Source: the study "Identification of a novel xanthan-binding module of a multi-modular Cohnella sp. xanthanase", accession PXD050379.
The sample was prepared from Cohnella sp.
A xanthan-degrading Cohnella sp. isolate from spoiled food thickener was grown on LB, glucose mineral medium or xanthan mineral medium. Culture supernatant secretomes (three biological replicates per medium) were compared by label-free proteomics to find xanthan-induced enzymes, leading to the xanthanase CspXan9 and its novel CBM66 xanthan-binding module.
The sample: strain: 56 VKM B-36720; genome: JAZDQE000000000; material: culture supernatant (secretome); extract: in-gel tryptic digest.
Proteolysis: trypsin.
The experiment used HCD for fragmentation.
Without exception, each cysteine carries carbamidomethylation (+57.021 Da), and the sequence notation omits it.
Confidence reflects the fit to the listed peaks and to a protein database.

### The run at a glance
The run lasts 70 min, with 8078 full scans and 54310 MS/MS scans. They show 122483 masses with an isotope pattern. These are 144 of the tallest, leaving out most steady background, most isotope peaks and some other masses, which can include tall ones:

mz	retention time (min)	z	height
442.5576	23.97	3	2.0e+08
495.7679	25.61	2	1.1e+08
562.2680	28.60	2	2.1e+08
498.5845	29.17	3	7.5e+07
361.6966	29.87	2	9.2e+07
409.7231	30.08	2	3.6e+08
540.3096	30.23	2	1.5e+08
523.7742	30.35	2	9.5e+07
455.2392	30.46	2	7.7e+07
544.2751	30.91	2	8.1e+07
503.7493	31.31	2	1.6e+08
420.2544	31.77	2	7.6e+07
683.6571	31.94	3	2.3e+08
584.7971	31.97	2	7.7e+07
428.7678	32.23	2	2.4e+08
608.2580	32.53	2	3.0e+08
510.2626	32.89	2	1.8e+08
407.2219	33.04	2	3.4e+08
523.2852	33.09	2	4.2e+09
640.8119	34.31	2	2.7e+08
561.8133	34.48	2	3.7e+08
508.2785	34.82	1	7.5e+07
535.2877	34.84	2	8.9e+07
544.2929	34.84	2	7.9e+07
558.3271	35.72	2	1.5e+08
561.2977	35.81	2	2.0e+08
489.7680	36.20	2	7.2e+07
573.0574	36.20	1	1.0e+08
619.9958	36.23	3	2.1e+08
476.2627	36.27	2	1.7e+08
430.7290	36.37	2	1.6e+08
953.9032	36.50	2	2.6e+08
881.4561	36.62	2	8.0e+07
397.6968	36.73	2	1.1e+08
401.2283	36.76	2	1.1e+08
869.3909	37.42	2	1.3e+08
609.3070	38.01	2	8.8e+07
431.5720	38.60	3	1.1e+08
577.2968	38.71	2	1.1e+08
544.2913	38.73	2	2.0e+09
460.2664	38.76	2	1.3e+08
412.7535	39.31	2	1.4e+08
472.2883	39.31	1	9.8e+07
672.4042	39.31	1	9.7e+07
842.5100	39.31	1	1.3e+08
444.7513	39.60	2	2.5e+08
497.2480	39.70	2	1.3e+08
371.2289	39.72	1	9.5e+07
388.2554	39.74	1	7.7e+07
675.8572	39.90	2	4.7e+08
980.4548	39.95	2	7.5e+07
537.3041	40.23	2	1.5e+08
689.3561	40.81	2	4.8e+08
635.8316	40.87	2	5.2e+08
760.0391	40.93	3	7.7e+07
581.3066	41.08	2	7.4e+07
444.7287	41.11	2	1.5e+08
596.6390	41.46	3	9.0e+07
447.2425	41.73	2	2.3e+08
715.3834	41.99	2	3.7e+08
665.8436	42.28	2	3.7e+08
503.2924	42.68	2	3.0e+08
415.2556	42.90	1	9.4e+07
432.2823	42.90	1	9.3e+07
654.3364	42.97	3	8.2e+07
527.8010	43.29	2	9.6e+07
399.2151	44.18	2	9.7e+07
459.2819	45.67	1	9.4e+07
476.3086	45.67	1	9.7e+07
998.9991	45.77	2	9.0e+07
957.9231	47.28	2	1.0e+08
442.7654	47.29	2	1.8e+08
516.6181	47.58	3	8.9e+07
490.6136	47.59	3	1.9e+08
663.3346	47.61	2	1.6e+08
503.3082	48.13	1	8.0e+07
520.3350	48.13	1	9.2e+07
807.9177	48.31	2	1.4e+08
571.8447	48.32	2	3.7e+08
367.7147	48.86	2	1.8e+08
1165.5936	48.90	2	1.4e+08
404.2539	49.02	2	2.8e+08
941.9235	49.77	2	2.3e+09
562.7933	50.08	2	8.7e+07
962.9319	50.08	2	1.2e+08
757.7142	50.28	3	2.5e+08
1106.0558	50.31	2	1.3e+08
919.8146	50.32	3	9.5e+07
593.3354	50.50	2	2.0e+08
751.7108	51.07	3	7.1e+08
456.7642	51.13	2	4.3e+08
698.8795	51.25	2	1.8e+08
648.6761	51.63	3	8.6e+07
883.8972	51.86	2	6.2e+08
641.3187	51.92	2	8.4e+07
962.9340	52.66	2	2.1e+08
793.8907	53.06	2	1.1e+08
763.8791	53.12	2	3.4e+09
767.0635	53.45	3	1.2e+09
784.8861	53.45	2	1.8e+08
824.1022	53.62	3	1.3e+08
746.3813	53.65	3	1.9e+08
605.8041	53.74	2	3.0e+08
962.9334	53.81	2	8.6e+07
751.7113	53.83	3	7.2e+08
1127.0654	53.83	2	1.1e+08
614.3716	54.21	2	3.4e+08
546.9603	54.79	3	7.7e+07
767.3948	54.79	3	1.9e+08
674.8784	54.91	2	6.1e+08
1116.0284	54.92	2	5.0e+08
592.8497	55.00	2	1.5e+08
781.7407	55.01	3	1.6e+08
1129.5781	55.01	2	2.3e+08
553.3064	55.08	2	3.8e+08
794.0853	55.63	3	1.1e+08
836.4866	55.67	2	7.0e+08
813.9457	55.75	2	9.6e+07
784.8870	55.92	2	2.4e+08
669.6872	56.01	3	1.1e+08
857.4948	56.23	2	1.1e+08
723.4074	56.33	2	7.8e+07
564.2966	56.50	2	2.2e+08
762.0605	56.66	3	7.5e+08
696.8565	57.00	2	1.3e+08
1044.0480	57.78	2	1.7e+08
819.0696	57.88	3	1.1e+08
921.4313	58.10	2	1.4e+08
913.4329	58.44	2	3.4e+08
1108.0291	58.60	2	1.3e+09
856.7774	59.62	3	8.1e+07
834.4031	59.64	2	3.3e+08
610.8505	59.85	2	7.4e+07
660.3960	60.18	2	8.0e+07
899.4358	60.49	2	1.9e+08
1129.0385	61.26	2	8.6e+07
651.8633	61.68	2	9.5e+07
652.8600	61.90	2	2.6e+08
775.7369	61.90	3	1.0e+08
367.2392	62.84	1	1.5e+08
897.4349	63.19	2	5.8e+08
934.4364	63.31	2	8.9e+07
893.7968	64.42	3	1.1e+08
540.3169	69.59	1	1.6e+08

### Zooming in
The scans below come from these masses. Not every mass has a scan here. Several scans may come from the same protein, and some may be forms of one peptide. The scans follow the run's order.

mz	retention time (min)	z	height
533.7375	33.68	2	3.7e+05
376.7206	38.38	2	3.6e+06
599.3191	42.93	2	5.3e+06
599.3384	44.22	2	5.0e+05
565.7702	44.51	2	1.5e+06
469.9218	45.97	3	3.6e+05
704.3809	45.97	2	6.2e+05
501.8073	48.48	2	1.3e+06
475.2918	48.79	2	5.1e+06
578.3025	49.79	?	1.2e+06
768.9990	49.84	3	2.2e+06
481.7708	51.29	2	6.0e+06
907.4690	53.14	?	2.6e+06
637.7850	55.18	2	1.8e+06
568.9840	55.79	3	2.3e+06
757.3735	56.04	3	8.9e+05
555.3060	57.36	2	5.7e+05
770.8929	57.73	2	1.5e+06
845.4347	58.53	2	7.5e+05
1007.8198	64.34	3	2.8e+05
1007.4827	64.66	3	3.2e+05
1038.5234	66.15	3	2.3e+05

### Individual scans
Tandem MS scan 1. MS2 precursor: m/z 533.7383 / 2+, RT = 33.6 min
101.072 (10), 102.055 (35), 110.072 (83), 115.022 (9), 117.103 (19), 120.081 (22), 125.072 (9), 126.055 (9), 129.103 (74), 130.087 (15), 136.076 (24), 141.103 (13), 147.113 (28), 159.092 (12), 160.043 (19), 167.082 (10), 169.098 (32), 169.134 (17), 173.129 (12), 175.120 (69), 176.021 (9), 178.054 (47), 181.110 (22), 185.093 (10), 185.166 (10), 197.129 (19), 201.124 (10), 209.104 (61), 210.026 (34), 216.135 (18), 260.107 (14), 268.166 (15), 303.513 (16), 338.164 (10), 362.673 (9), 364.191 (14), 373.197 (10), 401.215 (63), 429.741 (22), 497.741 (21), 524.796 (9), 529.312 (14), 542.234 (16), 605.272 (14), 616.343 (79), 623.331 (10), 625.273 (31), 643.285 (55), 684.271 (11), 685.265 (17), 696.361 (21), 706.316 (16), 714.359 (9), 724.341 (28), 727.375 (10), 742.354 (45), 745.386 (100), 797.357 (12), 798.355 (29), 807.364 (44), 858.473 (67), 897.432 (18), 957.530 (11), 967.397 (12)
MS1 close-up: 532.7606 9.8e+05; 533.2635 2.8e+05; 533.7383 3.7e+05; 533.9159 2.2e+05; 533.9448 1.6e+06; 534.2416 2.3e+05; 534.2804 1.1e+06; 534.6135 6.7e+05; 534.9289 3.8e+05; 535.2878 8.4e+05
Peptide call: VCTTWEDR
Confidence in the match: very likely, 90%
Other possibilities: none close
Fragment matches: 175.120 (y1 +R) | 605.272 (y4 +WED) | 706.316 (y5 +T) | 807.364 (y6 +T) | 967.397 (y7 +C) | 260.107 (b2 +VC) | 102.055 (imm E) | 159.092 (imm W)

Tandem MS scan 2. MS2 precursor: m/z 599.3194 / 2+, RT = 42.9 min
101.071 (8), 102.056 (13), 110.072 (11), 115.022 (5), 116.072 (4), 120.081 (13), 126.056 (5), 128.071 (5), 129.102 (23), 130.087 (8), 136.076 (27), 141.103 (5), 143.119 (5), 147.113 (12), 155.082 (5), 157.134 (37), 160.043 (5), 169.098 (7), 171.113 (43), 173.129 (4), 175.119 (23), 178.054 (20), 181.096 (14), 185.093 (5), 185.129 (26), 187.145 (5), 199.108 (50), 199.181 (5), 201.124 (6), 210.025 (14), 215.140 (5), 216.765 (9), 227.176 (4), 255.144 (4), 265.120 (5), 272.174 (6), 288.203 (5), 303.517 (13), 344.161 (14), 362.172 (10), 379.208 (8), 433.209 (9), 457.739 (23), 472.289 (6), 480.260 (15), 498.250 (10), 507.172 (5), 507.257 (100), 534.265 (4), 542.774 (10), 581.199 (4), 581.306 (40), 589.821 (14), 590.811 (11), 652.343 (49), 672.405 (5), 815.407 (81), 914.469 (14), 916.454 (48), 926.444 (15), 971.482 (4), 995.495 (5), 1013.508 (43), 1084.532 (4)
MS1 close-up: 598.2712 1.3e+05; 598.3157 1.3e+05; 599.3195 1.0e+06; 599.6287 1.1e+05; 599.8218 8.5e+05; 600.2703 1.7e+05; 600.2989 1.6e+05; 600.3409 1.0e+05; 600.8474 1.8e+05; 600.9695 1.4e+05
Peptide call: IAPTYATTFGR
Confidence in the match: near certain, 99%
Other possibilities: none close
Fragment matches: 175.119 (y1 +R) | 379.208 (y3 +FG) | 480.260 (y4 +T) | 581.306 (y5 +T) | 652.343 (y6 +A) | 815.407 (y7 +Y) | 916.454 (y8 +T) | 1013.508 (y9 +P) | 507.257 (y9^2) | 542.774 (y10^2 +A) | 185.129 (b2 +IA) | 995.495 (y9-H2O) | 498.250 (y9-H2O^2) | 534.265 (y10-NH3^2) | 157.134 (a2) | 590.811 (p-NH3^2) | 141.103 (int(AP-CO)) | 169.098 (int(AP)) | 171.113 (int(PT-CO)) | 181.096 (int(PT-H2O)) | 199.108 (int(PT)) | 265.120 (int(TY)) | 344.161 (int(PTY-H2O)) | 362.172 (int(PTY)) | 433.209 (int(APTY)) | 120.081 (imm F) | 136.076 (imm Y)

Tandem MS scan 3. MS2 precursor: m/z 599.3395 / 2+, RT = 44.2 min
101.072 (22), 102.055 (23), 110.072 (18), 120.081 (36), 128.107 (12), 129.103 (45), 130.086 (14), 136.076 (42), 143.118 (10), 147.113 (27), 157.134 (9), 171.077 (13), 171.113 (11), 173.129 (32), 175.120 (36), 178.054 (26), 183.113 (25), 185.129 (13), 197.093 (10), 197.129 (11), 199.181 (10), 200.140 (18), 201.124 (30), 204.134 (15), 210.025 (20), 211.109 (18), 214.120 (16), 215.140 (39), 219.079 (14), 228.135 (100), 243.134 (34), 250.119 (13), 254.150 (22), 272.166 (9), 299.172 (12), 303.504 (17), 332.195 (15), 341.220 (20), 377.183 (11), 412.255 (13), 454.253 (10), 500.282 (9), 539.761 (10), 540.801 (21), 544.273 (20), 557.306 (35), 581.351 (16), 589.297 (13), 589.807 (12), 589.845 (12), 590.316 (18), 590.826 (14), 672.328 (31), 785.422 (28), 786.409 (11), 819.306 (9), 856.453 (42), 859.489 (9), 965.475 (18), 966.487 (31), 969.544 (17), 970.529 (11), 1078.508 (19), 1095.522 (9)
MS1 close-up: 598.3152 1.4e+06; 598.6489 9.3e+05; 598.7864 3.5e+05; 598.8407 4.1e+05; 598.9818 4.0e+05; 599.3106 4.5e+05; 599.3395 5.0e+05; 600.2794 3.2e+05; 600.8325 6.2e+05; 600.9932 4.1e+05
Peptide call: INIAIDGPAGAGK with an M+1 precursor
Confidence in the match: near certain, 99%
Other possibilities: none close
Fragment matches: 147.113 (y1 +K) | 204.134 (y2 +G) | 332.195 (y4 +GA) | 500.282 (y6 +PA) | 557.306 (y7 +G) | 672.328 (y8 +D) | 785.422 (y9 +I) | 856.453 (y10 +A) | 969.544 (y11 +I) | 228.135 (b2 +IN) | 341.220 (b3 +I) | 412.255 (b4 +A) | 129.103 (y1-H2O) | 130.086 (y1-NH3) | 211.109 (b2-NH3) | 200.140 (a2) | 590.316 (p-NH3^2) | 299.172 (int(NIA))

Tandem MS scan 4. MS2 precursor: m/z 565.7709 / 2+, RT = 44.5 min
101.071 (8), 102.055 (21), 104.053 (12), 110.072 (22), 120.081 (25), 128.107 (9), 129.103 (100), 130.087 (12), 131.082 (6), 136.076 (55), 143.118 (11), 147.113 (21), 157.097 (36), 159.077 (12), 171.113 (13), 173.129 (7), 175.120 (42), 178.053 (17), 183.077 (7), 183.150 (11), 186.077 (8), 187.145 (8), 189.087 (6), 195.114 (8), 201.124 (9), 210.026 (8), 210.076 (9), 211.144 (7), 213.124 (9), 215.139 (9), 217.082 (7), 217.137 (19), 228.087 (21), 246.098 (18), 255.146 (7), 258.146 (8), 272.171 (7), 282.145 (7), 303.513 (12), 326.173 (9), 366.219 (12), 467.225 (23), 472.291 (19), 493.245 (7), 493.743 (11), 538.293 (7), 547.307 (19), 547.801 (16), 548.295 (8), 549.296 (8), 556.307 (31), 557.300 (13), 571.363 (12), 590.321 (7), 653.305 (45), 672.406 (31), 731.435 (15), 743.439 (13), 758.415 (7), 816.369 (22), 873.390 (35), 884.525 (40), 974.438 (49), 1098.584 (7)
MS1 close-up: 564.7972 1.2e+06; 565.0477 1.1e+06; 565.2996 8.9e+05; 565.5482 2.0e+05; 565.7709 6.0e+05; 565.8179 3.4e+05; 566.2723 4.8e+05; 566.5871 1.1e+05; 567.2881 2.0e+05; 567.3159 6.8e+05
Peptide call: GVTGYWYER
Confidence in the match: near certain, 99%
Other possibilities: none close
Fragment matches: 175.120 (y1 +R) | 467.225 (y3 +YE) | 653.305 (y4 +W) | 816.369 (y5 +Y) | 873.390 (y6 +G) | 974.438 (y7 +T) | 157.097 (b2 +GV) | 258.146 (b3 +T) | 129.103 (a2) | 102.055 (imm E) | 136.076 (imm Y)

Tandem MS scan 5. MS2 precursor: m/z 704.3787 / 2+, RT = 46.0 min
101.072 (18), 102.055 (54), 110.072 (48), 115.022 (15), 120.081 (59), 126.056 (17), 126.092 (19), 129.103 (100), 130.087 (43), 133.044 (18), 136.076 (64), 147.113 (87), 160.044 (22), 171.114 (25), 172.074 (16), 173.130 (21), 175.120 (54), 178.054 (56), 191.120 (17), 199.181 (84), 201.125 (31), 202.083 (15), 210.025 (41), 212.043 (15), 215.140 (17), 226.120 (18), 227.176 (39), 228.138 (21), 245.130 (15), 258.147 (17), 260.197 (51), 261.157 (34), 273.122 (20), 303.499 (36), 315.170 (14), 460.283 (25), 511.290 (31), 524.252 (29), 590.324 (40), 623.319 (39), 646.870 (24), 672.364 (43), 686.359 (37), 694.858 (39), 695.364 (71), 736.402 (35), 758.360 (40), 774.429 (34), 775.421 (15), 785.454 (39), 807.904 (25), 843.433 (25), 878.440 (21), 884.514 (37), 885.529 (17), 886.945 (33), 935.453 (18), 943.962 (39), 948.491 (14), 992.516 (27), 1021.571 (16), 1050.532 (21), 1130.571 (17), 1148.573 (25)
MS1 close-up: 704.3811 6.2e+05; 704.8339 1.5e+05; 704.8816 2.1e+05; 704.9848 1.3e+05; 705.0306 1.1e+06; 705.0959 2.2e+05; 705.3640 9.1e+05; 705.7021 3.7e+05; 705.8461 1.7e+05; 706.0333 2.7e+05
Peptide call: DIGTHVLPDAELK
Confidence in the match: near certain, 99%
Other possibilities: none close
Fragment matches: 147.113 (y1 +K) | 260.197 (y2 +L) | 460.283 (y4 +AE) | 672.364 (y6 +PD) | 785.454 (y7 +L) | 884.514 (y8 +V) | 1021.571 (y9 +H) | 511.290 (y9^2) | 590.324 (y11^2 +GT) | 646.870 (y12^2 +I) | 524.252 (b5) | 623.319 (b6 +V) | 736.402 (b7 +L) | 948.491 (b9 +PD) | 1148.573 (b11 +AE) | 129.103 (y1-H2O) | 130.087 (y1-NH3) | 1130.571 (b11-H2O) | 201.125 (a2) | 258.147 (a3) | 695.364 (p-H2O^2) | 102.055 (imm E) | 110.072 (imm H)

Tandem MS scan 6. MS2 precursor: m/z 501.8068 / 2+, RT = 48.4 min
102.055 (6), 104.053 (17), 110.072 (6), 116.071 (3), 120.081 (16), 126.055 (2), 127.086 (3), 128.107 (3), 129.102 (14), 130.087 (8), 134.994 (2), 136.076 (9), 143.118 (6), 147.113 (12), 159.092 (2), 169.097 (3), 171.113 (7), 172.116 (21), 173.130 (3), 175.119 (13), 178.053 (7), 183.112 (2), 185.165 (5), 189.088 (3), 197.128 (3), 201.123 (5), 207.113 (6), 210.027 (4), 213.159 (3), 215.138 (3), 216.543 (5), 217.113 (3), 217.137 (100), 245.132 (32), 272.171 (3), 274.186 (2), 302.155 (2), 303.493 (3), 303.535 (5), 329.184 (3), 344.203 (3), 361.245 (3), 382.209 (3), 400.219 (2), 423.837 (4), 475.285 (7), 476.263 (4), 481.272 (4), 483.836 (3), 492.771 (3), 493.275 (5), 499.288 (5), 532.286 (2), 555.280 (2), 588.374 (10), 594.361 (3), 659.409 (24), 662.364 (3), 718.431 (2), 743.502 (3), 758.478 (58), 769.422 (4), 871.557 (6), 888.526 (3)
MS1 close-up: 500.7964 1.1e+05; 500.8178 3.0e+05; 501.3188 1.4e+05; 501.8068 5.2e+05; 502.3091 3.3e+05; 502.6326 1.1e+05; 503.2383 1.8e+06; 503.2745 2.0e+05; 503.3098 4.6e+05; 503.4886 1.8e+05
Peptide call: MIVAINTIK
Confidence in the match: near certain, 99%
Other possibilities: none close
Fragment matches: 147.113 (y1 +K) | 361.245 (y3 +TI) | 475.285 (y4 +N) | 588.374 (y5 +I) | 659.409 (y6 +A) | 758.478 (y7 +V) | 871.557 (y8 +I) | 245.132 (b2 +MI) | 344.203 (b3 +V) | 129.102 (y1-H2O) | 130.087 (y1-NH3) | 217.137 (a2) | 143.118 (int(VA-CO)) | 171.113 (int(VA)) | 185.165 (int(IV-CO)) | 197.128 (int(TI-H2O)) | 213.159 (int(IV)) | 215.138 (int(TI)) | 329.184 (int(INT)) | 400.219 (int(AINT)) | 104.053 (imm M)

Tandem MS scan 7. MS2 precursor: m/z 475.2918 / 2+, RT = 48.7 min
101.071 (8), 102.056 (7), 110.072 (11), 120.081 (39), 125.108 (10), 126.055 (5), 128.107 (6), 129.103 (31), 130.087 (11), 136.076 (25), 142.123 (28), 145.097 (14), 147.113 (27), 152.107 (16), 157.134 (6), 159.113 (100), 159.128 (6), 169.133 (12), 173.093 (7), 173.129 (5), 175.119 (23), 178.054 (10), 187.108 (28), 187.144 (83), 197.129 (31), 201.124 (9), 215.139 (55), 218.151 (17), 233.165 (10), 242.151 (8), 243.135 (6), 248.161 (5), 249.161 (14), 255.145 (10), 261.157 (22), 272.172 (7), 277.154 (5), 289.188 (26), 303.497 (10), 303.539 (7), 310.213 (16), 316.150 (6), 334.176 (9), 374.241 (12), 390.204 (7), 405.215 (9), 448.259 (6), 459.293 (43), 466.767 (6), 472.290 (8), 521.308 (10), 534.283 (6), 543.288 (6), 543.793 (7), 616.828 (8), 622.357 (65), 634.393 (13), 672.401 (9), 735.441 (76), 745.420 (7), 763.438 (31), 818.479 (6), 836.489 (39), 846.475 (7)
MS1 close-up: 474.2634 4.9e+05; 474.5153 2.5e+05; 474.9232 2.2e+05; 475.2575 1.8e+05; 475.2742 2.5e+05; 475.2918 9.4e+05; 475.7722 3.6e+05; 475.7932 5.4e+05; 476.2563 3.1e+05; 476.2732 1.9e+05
Peptide call: LTLYGIAAK
Confidence in the match: near certain, 99%
Other possibilities: none close
Fragment matches: 147.113 (y1 +K) | 218.151 (y2 +A) | 289.188 (y3 +A) | 459.293 (y5 +GI) | 622.357 (y6 +Y) | 735.441 (y7 +L) | 836.489 (y8 +T) | 215.139 (b2 +LT) | 129.103 (y1-H2O) | 130.087 (y1-NH3) | 201.124 (y2-NH3) | 818.479 (y8-H2O) | 197.129 (b2-H2O) | 310.213 (b3-H2O) | 187.144 (a2) | 242.151 (int(GIA)) | 249.161 (int(LY-CO)) | 277.154 (int(LY)) | 334.176 (int(LYG)) | 405.215 (int(YGIA)) | 136.076 (imm Y)

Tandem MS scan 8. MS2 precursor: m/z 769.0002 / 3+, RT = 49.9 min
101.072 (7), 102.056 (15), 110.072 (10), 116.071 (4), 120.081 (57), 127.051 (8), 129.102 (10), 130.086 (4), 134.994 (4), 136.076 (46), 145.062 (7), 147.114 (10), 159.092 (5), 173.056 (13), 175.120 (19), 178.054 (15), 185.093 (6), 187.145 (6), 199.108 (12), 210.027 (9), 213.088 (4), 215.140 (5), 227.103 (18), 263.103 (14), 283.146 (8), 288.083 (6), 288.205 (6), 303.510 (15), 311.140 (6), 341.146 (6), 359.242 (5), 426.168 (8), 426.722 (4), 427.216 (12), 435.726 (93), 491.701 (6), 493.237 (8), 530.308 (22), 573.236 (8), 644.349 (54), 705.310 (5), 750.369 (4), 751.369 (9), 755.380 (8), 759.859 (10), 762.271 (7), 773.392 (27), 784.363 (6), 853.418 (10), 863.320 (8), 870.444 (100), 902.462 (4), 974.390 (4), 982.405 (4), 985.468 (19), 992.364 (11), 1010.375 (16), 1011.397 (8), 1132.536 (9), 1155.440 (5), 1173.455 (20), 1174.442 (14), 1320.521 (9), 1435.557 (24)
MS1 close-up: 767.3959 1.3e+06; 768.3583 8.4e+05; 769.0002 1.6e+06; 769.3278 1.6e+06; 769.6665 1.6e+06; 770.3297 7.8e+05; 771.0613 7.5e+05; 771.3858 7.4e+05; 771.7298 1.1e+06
Peptide call: GDDSSYHTFYFDPENGNAIR
Confidence in the match: near certain, 99%
Other possibilities: none close
Fragment matches: 175.120 (y1 +R) | 288.205 (y2 +I) | 359.242 (y3 +A) | 530.308 (y5 +GN) | 644.349 (y6 +N) | 773.392 (y7 +E) | 870.444 (y8 +P) | 435.726 (y8^2) | 985.468 (y9 +D) | 493.237 (y9^2) | 1132.536 (y10 +F) | 173.056 (b2 +GD) | 288.083 (b3 +D) | 762.271 (b7) | 863.320 (b8 +T) | 1010.375 (b9 +F) | 1173.455 (b10 +Y) | 1320.521 (b11 +F) | 1435.557 (b12 +D) | 755.380 (y7-H2O) | 853.418 (y8-NH3) | 426.722 (y8-H2O^2) | 427.216 (y8-NH3^2) | 992.364 (b9-H2O) | 1155.440 (b10-H2O) | 145.062 (a2) | 185.093 (int(DP-CO)) | 199.108 (int(PE-CO)) | 213.088 (int(DP)) | 227.103 (int(PE)) | 263.103 (int(FD)) | 283.146 (int(FY-CO)) | 311.140 (int(FY)) | 341.146 (int(PEN)) | 426.168 (int(YFD)) | 573.236 (int(FYFD)) | 102.056 (imm E) | 110.072 (imm H) | 120.081 (imm F) | 136.076 (imm Y)

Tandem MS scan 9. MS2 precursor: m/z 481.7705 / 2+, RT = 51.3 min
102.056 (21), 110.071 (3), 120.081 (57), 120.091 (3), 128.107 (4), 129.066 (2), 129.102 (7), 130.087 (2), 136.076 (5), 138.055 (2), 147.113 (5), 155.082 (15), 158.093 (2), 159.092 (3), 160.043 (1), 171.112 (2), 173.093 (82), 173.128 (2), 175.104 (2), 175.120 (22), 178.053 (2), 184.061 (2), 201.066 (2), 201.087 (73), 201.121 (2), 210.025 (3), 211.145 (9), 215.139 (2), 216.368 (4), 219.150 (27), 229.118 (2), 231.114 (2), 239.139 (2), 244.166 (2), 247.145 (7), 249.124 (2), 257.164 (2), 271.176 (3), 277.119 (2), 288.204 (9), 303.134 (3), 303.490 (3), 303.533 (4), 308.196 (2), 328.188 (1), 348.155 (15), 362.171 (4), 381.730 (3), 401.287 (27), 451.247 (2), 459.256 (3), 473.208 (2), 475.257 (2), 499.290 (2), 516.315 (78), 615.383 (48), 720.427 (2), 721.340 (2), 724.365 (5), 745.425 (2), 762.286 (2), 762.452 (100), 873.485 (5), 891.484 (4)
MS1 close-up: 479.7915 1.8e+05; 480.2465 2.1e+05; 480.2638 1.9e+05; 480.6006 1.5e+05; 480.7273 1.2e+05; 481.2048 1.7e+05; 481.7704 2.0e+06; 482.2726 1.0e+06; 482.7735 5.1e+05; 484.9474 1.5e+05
Peptide call: AEFVDIIR
Confidence in the match: very likely, 95%
Other possibilities: none close
Fragment matches: 175.120 (y1 +R) | 288.204 (y2 +I) | 401.287 (y3 +I) | 516.315 (y4 +D) | 615.383 (y5 +V) | 308.196 (y5^2) | 762.452 (y6 +F) | 381.730 (y6^2) | 201.087 (b2 +AE) | 348.155 (b3 +F) | 158.093 (y1-NH3) | 271.176 (y2-NH3) | 499.290 (y4-NH3) | 745.425 (y6-NH3) | 873.485 (y7-H2O) | 173.093 (a2) | 219.150 (int(FV-CO)) | 229.118 (int(DI)) | 247.145 (int(FV)) | 249.124 (int(EF-CO)) | 277.119 (int(EF)) | 328.188 (int(VDI)) | 362.171 (int(FVD)) | 475.257 (int(FVDI)) | 102.056 (imm E) | 120.081 (imm F)

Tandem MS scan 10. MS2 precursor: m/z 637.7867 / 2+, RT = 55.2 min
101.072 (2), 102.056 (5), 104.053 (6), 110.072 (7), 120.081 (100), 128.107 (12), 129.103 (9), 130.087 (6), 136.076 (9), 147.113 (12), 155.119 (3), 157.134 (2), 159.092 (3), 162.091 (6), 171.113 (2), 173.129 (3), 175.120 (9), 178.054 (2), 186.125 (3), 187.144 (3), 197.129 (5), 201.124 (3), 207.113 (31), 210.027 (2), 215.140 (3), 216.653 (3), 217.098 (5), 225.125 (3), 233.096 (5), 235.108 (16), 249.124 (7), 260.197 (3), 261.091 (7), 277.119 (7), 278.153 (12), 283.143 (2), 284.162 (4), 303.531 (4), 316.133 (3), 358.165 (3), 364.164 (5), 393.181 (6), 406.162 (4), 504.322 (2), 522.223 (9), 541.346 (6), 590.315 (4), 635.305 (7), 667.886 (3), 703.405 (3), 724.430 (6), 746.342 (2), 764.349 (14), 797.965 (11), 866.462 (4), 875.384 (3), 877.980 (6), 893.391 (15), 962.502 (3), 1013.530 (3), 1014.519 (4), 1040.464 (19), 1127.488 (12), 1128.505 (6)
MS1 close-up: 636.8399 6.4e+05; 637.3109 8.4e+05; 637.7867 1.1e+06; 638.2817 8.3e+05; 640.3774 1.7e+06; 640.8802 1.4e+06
Peptide call: FSFEEIEDMK
Confidence in the match: near certain, 99%
Other possibilities: none close
Fragment matches: 147.113 (y1 +K) | 278.153 (y2 +M) | 393.181 (y3 +D) | 522.223 (y4 +E) | 635.305 (y5 +I) | 764.349 (y6 +E) | 893.391 (y7 +E) | 1040.464 (y8 +F) | 1127.488 (y9 +S) | 235.108 (b2 +FS) | 129.103 (y1-H2O) | 130.087 (y1-NH3) | 746.342 (y6-H2O) | 875.384 (y7-H2O) | 217.098 (b2-H2O) | 364.164 (b3-H2O) | 207.113 (a2) | 249.124 (int(FE-CO)) | 277.119 (int(FE)) | 406.162 (int(FEE)) | 102.056 (imm E) | 104.053 (imm M) | 120.081 (imm F)

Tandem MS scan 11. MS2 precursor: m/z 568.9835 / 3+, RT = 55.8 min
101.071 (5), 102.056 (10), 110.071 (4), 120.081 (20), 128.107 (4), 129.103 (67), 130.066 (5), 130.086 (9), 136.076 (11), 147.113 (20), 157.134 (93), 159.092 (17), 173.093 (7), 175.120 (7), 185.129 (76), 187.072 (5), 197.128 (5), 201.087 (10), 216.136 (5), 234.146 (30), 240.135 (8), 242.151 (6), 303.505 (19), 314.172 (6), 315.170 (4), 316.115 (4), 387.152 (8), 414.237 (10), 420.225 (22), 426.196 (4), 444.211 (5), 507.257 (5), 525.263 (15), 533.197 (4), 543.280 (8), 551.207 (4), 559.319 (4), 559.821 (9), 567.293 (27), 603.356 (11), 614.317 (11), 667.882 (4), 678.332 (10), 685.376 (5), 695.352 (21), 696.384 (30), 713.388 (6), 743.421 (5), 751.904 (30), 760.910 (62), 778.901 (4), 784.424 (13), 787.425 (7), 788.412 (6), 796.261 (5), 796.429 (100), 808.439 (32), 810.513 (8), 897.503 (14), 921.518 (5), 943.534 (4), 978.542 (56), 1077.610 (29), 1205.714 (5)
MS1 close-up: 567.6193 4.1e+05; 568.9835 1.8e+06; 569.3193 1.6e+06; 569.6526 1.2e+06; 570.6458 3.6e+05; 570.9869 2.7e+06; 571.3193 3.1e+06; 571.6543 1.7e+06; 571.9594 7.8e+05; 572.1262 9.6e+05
Peptide call: IAEGEKVGILQFWSK
Confidence in the match: near certain, 99%
Other possibilities: none close
Fragment matches: 147.113 (y1 +K) | 234.146 (y2 +S) | 420.225 (y3 +W) | 567.293 (y4 +F) | 695.352 (y5 +Q) | 808.439 (y6 +L) | 921.518 (y7 +I) | 978.542 (y8 +G) | 1077.610 (y9 +V) | 1205.714 (y10 +K) | 603.356 (y10^2) | 667.882 (y11^2 +E) | 696.384 (y12^2 +G) | 760.910 (y13^2 +E) | 796.429 (y14^2 +A) | 185.129 (b2 +IA) | 314.172 (b3 +E) | 784.424 (b8) | 897.503 (b9 +I) | 129.103 (y1-H2O) | 130.086 (y1-NH3) | 216.136 (y2-H2O) | 678.332 (y5-NH3) | 751.904 (y13-H2O^2) | 787.425 (y14-H2O^2) | 157.134 (a2) | 173.093 (int(AE-CO)) | 187.072 (int(EG)) | 201.087 (int(AE)) | 242.151 (int(LQ)) | 316.115 (int(EGE)) | 387.152 (int(AEGE)) | 414.237 (int(GEKV)) | 444.211 (int(EGEK)) | 101.071 (imm Q) | 102.056 (imm E) | 120.081 (imm F) | 159.092 (imm W)

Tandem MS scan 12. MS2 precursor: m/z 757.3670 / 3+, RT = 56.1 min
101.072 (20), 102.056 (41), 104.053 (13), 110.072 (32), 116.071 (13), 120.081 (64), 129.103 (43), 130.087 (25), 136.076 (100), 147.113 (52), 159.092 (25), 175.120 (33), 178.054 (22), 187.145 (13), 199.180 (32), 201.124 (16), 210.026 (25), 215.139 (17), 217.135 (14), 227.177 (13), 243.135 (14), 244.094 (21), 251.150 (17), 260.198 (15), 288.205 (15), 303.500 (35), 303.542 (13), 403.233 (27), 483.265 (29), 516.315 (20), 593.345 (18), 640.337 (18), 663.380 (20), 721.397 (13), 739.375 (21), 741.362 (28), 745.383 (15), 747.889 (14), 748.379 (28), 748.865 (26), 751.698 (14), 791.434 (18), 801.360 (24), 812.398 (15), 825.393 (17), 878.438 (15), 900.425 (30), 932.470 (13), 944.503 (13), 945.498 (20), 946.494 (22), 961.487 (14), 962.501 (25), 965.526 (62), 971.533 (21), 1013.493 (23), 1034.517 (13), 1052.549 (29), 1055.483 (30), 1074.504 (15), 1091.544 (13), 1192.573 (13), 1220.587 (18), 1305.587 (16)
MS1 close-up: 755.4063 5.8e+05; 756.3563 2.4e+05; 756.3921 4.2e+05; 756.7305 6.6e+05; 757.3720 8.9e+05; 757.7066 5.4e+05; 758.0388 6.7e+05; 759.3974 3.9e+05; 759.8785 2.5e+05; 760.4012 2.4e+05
Peptide call: HLFVDEAQDYSPFQAAYLR
Confidence in the match: near certain, 99%
Other possibilities: none close
Fragment matches: 175.120 (y1 +R) | 288.205 (y2 +L) | 593.345 (y5 +AAY) | 721.397 (y6 +Q) | 965.526 (y8 +PF) | 483.265 (y8^2) | 1052.549 (y9 +S) | 251.150 (b2 +HL) | 741.362 (b6) | 812.398 (b7 +A) | 1055.483 (b9 +QD) | 1305.587 (b11 +YS) | 751.698 (p-NH3^3) | 101.072 (imm Q) | 102.056 (imm E) | 110.072 (imm H) | 120.081 (imm F) | 136.076 (imm Y)

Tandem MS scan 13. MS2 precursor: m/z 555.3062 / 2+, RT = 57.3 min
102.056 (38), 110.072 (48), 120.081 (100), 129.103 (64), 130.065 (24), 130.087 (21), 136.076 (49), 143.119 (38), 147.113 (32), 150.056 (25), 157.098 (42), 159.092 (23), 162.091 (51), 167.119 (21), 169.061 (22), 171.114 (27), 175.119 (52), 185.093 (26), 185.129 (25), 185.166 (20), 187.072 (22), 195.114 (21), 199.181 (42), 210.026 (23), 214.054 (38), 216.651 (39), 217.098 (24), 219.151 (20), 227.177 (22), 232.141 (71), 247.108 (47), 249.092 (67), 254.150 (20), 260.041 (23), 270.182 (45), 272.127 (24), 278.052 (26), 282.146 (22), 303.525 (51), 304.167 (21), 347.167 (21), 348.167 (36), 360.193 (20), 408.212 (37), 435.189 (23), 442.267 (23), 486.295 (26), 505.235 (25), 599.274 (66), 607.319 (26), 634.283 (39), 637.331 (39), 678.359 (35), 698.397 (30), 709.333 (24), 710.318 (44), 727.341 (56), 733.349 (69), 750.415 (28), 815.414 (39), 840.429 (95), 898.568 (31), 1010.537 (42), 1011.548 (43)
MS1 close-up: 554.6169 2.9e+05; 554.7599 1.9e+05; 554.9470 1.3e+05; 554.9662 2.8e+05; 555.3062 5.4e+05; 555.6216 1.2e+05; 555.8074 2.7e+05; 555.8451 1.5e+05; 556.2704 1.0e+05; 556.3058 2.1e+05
Peptide call: VGILQFW[+31.9898]SK
Confidence in the match: very likely, 85%
Other possibilities: other (long shot, 15%)
Fragment matches: 147.113 (y1 +K) | 727.341 (y5) | 840.429 (y6 +L) | 1010.537 (y8 +GI) | 157.098 (b2 +VG) | 270.182 (b3 +I) | 130.087 (y1-NH3) | 435.189 (y3-NH3) | 709.333 (y5-H2O) | 710.318 (y5-NH3) | 129.103 (a2) | 120.081 (imm F) | 159.092 (imm W) | 1011.548 (y8+i)

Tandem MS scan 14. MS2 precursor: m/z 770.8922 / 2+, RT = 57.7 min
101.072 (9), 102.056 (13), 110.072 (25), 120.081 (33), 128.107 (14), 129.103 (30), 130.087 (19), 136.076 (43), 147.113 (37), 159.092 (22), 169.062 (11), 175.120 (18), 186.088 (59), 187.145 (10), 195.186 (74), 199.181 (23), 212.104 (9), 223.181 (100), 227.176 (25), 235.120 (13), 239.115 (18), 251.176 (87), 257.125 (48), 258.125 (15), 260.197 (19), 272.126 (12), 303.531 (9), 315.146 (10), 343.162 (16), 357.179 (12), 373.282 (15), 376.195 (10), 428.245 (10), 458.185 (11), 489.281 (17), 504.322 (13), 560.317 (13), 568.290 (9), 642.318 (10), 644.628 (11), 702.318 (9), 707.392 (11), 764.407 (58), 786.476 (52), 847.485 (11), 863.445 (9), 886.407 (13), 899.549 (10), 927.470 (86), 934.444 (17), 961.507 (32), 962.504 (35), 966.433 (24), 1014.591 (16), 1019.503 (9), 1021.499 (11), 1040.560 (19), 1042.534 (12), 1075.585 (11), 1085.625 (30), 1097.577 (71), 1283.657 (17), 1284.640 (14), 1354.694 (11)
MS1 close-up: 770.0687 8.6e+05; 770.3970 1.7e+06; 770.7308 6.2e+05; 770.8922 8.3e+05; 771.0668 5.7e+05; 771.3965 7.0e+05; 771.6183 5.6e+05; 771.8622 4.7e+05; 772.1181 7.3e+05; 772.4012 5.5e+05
Peptide call: GQAWGIYGFALNSR with an M+1 precursor
Confidence in the match: near certain, 99%
Other possibilities: none close
Fragment matches: 175.120 (y1 +R) | 376.195 (y3 +NS) | 489.281 (y4 +L) | 560.317 (y5 +A) | 707.392 (y6 +F) | 764.407 (y7 +G) | 927.470 (y8 +Y) | 1040.560 (y9 +I) | 1097.577 (y10 +G) | 1283.657 (y11 +W) | 1354.694 (y12 +A) | 186.088 (b2 +GQ) | 257.125 (b3 +A) | 169.062 (b2-NH3) | 239.115 (b3-H2O) | 315.146 (int(AWG)) | 101.072 (imm Q) | 120.081 (imm F) | 136.076 (imm Y) | 159.092 (imm W)

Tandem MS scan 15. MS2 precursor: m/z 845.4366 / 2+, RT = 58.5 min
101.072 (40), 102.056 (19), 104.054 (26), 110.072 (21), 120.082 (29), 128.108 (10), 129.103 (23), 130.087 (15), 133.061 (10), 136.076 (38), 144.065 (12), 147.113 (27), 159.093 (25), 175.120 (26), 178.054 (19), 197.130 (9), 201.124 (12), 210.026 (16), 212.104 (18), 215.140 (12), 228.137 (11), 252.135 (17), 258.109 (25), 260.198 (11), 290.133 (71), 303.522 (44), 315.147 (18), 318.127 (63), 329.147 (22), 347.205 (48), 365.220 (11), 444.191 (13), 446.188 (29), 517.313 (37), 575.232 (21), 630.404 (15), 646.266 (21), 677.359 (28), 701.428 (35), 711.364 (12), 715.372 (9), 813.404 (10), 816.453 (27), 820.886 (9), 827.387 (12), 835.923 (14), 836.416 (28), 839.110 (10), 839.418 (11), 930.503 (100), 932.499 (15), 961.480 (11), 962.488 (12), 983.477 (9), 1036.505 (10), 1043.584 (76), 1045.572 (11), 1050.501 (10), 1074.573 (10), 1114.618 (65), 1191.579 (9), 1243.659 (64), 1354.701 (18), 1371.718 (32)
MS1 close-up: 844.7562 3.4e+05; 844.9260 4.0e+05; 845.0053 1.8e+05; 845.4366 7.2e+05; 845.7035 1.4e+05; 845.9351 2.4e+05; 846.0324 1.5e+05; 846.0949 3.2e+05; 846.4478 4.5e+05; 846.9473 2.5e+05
Peptide call: MWQQ[+0.9840]AINDALGITAR with an M+1 precursor
Confidence in the match: very likely, 90%
Other possibilities: none close
Fragment matches: 175.120 (y1 +R) | 347.205 (y3 +TA) | 517.313 (y5 +GI) | 630.404 (y6 +L) | 701.428 (y7 +A) | 816.453 (y8 +D) | 930.503 (y9 +N) | 1043.584 (y10 +I) | 1114.618 (y11 +A) | 1243.659 (y12 +Q[+0.9840]) | 1371.718 (y13 +Q) | 318.127 (b2 +MW) | 446.188 (b3 +Q) | 575.232 (b4 +Q[+0.9840]) | 646.266 (b5 +A) | 1354.701 (y13-NH3) | 677.359 (y13-H2O^2) | 290.133 (a2) | 835.923 (p-H2O^2) | 836.416 (p-NH3^2) | 197.130 (int(IT-H2O)) | 215.140 (int(IT)) | 228.137 (int(IN)) | 258.109 (int(QQ[+0.9840])) | 315.147 (int(WQ)) | 329.147 (int(QQ[+0.9840]A)) | 444.191 (int(WQQ[+0.9840])) | 101.072 (imm Q) | 104.054 (imm M) | 159.093 (imm W)

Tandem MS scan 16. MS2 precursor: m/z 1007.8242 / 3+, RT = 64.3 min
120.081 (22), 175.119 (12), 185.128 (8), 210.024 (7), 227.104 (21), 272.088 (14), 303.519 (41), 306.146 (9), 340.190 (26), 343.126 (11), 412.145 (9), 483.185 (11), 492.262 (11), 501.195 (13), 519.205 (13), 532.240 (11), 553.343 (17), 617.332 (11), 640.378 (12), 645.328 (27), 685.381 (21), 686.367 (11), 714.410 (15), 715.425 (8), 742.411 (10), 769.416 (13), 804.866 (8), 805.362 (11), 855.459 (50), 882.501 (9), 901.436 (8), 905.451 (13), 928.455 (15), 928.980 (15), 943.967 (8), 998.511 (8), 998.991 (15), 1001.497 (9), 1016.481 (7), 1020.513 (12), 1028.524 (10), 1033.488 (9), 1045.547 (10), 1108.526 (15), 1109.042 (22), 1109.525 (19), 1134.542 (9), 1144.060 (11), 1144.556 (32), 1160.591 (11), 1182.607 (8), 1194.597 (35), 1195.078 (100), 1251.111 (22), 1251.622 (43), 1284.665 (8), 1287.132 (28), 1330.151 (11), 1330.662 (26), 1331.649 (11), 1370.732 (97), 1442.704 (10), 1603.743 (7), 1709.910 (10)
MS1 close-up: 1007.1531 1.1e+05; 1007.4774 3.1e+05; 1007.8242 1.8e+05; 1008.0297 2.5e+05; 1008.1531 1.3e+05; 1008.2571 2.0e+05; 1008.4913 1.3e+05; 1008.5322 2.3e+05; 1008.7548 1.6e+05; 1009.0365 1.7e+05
Peptide call: DSSASAITACGLLEIASQ[+0.9840]LDESDPERQR with an M+1 precursor
Confidence in the match: toss-up, 45%
Other possibilities: DSSASAITACGLLEIASQLDESDPERQR with an M+2 precursor (toss-up, 40%); other (long shot, 15%)
A deamidated peptide is hard to tell from a heavier isotope of the unmodified one.
Fragment matches, assuming the first: 175.119 (y1 +R) | 685.381 (y5) | 1016.481 (y8 +ESD) | 943.967 (y16^2) | 1109.042 (y19^2 +CGL) | 1144.556 (y20^2 +A) | 1195.078 (y21^2 +T) | 1251.622 (y22^2 +I) | 1287.132 (y23^2 +A) | 1330.662 (y24^2 +S) | 519.205 (b6) | 1134.542 (b12) | 1020.513 (y18-NH3^2) | 272.088 (b3-H2O) | 343.126 (b4-H2O) | 501.195 (b6-H2O) | 1001.497 (p-H2O^3)

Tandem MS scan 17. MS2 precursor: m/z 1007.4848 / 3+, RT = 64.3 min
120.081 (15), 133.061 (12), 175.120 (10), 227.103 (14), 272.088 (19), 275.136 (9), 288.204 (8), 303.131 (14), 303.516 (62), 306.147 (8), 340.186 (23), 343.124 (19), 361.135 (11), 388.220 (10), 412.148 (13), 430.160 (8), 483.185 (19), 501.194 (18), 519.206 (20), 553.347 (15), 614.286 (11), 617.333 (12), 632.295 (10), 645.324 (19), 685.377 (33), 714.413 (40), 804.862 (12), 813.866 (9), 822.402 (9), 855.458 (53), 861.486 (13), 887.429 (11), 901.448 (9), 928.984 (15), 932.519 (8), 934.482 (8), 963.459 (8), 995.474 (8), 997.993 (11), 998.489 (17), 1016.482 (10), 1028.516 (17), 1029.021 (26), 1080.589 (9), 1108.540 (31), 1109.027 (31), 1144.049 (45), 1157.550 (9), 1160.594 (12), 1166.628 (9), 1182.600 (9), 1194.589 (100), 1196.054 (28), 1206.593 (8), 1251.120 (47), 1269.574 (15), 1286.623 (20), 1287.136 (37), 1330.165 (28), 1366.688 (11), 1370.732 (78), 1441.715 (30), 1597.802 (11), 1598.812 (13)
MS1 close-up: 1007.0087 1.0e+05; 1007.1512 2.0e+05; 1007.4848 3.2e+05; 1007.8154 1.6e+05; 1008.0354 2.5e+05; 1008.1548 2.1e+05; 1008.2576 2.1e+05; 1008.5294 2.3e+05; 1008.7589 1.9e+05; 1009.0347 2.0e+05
Peptide call: DSSASAITACGLLEIASQLDESDPERQR with an M+1 precursor
Confidence in the match: very likely, 90%
Other possibilities: none close
Fragment matches: 175.120 (y1 +R) | 685.377 (y5) | 887.429 (y7 +SD) | 1016.482 (y8 +E) | 822.402 (y14^2) | 1028.516 (y18^2) | 1108.540 (y19^2 +C) | 1144.049 (y20^2 +A) | 1194.589 (y21^2 +T) | 1251.120 (y22^2 +I) | 1286.623 (y23^2 +A) | 1330.165 (y24^2 +S) | 361.135 (b4) | 519.206 (b6 +SA) | 632.295 (b7 +I) | 272.088 (b3-H2O) | 343.124 (b4-H2O) | 430.160 (b5-H2O) | 501.194 (b6-H2O) | 614.286 (b7-H2O) | 1029.021 (y18^2+i)

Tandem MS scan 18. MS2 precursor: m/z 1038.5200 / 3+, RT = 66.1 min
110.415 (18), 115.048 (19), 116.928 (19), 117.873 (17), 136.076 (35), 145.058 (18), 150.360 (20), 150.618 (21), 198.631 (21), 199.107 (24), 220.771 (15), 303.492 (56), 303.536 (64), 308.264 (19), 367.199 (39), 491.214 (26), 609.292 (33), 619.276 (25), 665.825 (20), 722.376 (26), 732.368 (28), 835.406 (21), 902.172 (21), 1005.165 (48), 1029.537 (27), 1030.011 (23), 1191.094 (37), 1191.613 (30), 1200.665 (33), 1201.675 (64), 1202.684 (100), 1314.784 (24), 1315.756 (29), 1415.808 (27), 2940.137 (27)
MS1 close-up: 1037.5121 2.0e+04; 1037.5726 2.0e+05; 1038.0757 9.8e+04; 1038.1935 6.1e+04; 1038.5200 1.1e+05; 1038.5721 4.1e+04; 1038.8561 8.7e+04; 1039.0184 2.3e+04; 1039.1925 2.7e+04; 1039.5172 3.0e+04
Peptide call: TPYEQLDDLAALLN[+0.9840]VEDQKQAFLDSFK with an M+1 precursor
Confidence in the match: long shot, 35%
Other possibilities: TPYEQLDDLAALLNVEDQKQ[+0.9840]AFLDSFK with an M+1 precursor (long shot, 15%); TPYEQLDDLAALLNVEDQ[+0.9840]KQAFLDSFK with an M+1 precursor (long shot, 10%); other (toss-up, 40%)
Fragment matches, assuming the first: 835.406 (y14^2) | 1191.094 (y21^2) | 199.107 (b2 +TP) | 491.214 (b4 +YE) | 619.276 (b5 +Q) | 136.076 (imm Y)

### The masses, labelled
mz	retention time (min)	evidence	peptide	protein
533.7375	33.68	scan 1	VCTTWEDR	Antibiotic biosynthesis monooxygenase (A0ABT6TLM0)
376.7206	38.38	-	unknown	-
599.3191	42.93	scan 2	IAPTYATTFGR	ABC transporter substrate-binding protein (A0ABT6TT71)
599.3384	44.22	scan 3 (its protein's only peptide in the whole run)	INIAIDGPAGAGK with an M+1 precursor	cmk (rests on one peptide)
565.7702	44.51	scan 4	GVTGYWYER	Glycoside hydrolase family 88 protein (A0ABT6TC01)
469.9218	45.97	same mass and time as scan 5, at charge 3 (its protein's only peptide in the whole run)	DIGTHVLPDAELK	cmk (rests on one peptide)
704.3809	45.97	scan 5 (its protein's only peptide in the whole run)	DIGTHVLPDAELK	cmk (rests on one peptide)
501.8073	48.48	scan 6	MIVAINTIK	Antibiotic biosynthesis monooxygenase (A0ABT6TLM0)
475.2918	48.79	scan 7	LTLYGIAAK	rsbW
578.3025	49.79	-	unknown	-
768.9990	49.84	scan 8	GDDSSYHTFYFDPENGNAIR	Glycoside hydrolase family 88 protein (A0ABT6TC01)
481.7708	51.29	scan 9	AEFVDIIR	rsbW
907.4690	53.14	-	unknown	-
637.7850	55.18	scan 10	FSFEEIEDMK	rsbW
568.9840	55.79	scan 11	IAEGEKVGILQFWSK	ABC transporter substrate-binding protein (A0ABT6TT71)
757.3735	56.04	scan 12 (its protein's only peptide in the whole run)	HLFVDEAQDYSPFQAAYLR	helD (rests on one peptide)
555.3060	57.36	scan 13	VGILQFW[+31.9898]SK	ABC transporter substrate-binding protein (A0ABT6TT71)
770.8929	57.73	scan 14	GQAWGIYGFALNSR with an M+1 precursor	Glycoside hydrolase family 88 protein (A0ABT6TC01)
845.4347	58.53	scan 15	MWQQ[+0.9840]AINDALGITAR with an M+1 precursor	Glycoside hydrolase family 88 protein (A0ABT6TC01)
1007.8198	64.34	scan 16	DSSASAITACGLLEIASQ[+0.9840]LDESDPERQR with an M+1 precursor (uncertain)	Glycoside hydrolase family 88 protein (A0ABT6TC01)
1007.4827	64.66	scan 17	DSSASAITACGLLEIASQLDESDPERQR with an M+1 precursor	Glycoside hydrolase family 88 protein (A0ABT6TC01)
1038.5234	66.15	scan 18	TPYEQLDDLAALLN[+0.9840]VEDQKQAFLDSFK with an M+1 precursor (only a guess)	ABC transporter substrate-binding protein (A0ABT6TT71), if the peptide is right

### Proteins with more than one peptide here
- Scans 1 and 6: 2 peptides of Antibiotic biosynthesis monooxygenase (KB449_22485, A0ABT6TLM0, Cohnella hashimotonis). These scans cover residues 1-9 and 52-59 of its 123 residues.
- Scans 2, 11 and 13: 3 peptides of ABC transporter substrate-binding protein (KB449_34325, A0ABT6TT71, Cohnella hashimotonis). These scans cover residues 160-170 and 211-225 of its 335 residues. Scan 18 may belong here too.
- Scans 3 and 5: 2 peptides of Cytidylate kinase (cmk, A0A3D9IAB6, Cohnella phaseoli). These scans cover residues 9-21 and 135-147 of its 234 residues.
- Scans 4, 8, 14, 15, 16 and 17: 5 peptides of Glycoside hydrolase family 88 protein (KB449_03975, A0ABT6TC01, Cohnella hashimotonis). These scans cover residues 1-15, 187-206, 222-235, 278-305 and 367-375 of its 377 residues.
- Scans 7, 9 and 10: 3 peptides of Anti-sigma B factor RsbW (rsbW, A0ABT6TL62, Cohnella hashimotonis). These scans cover residues 15-31 and 34-43 of its 147 residues.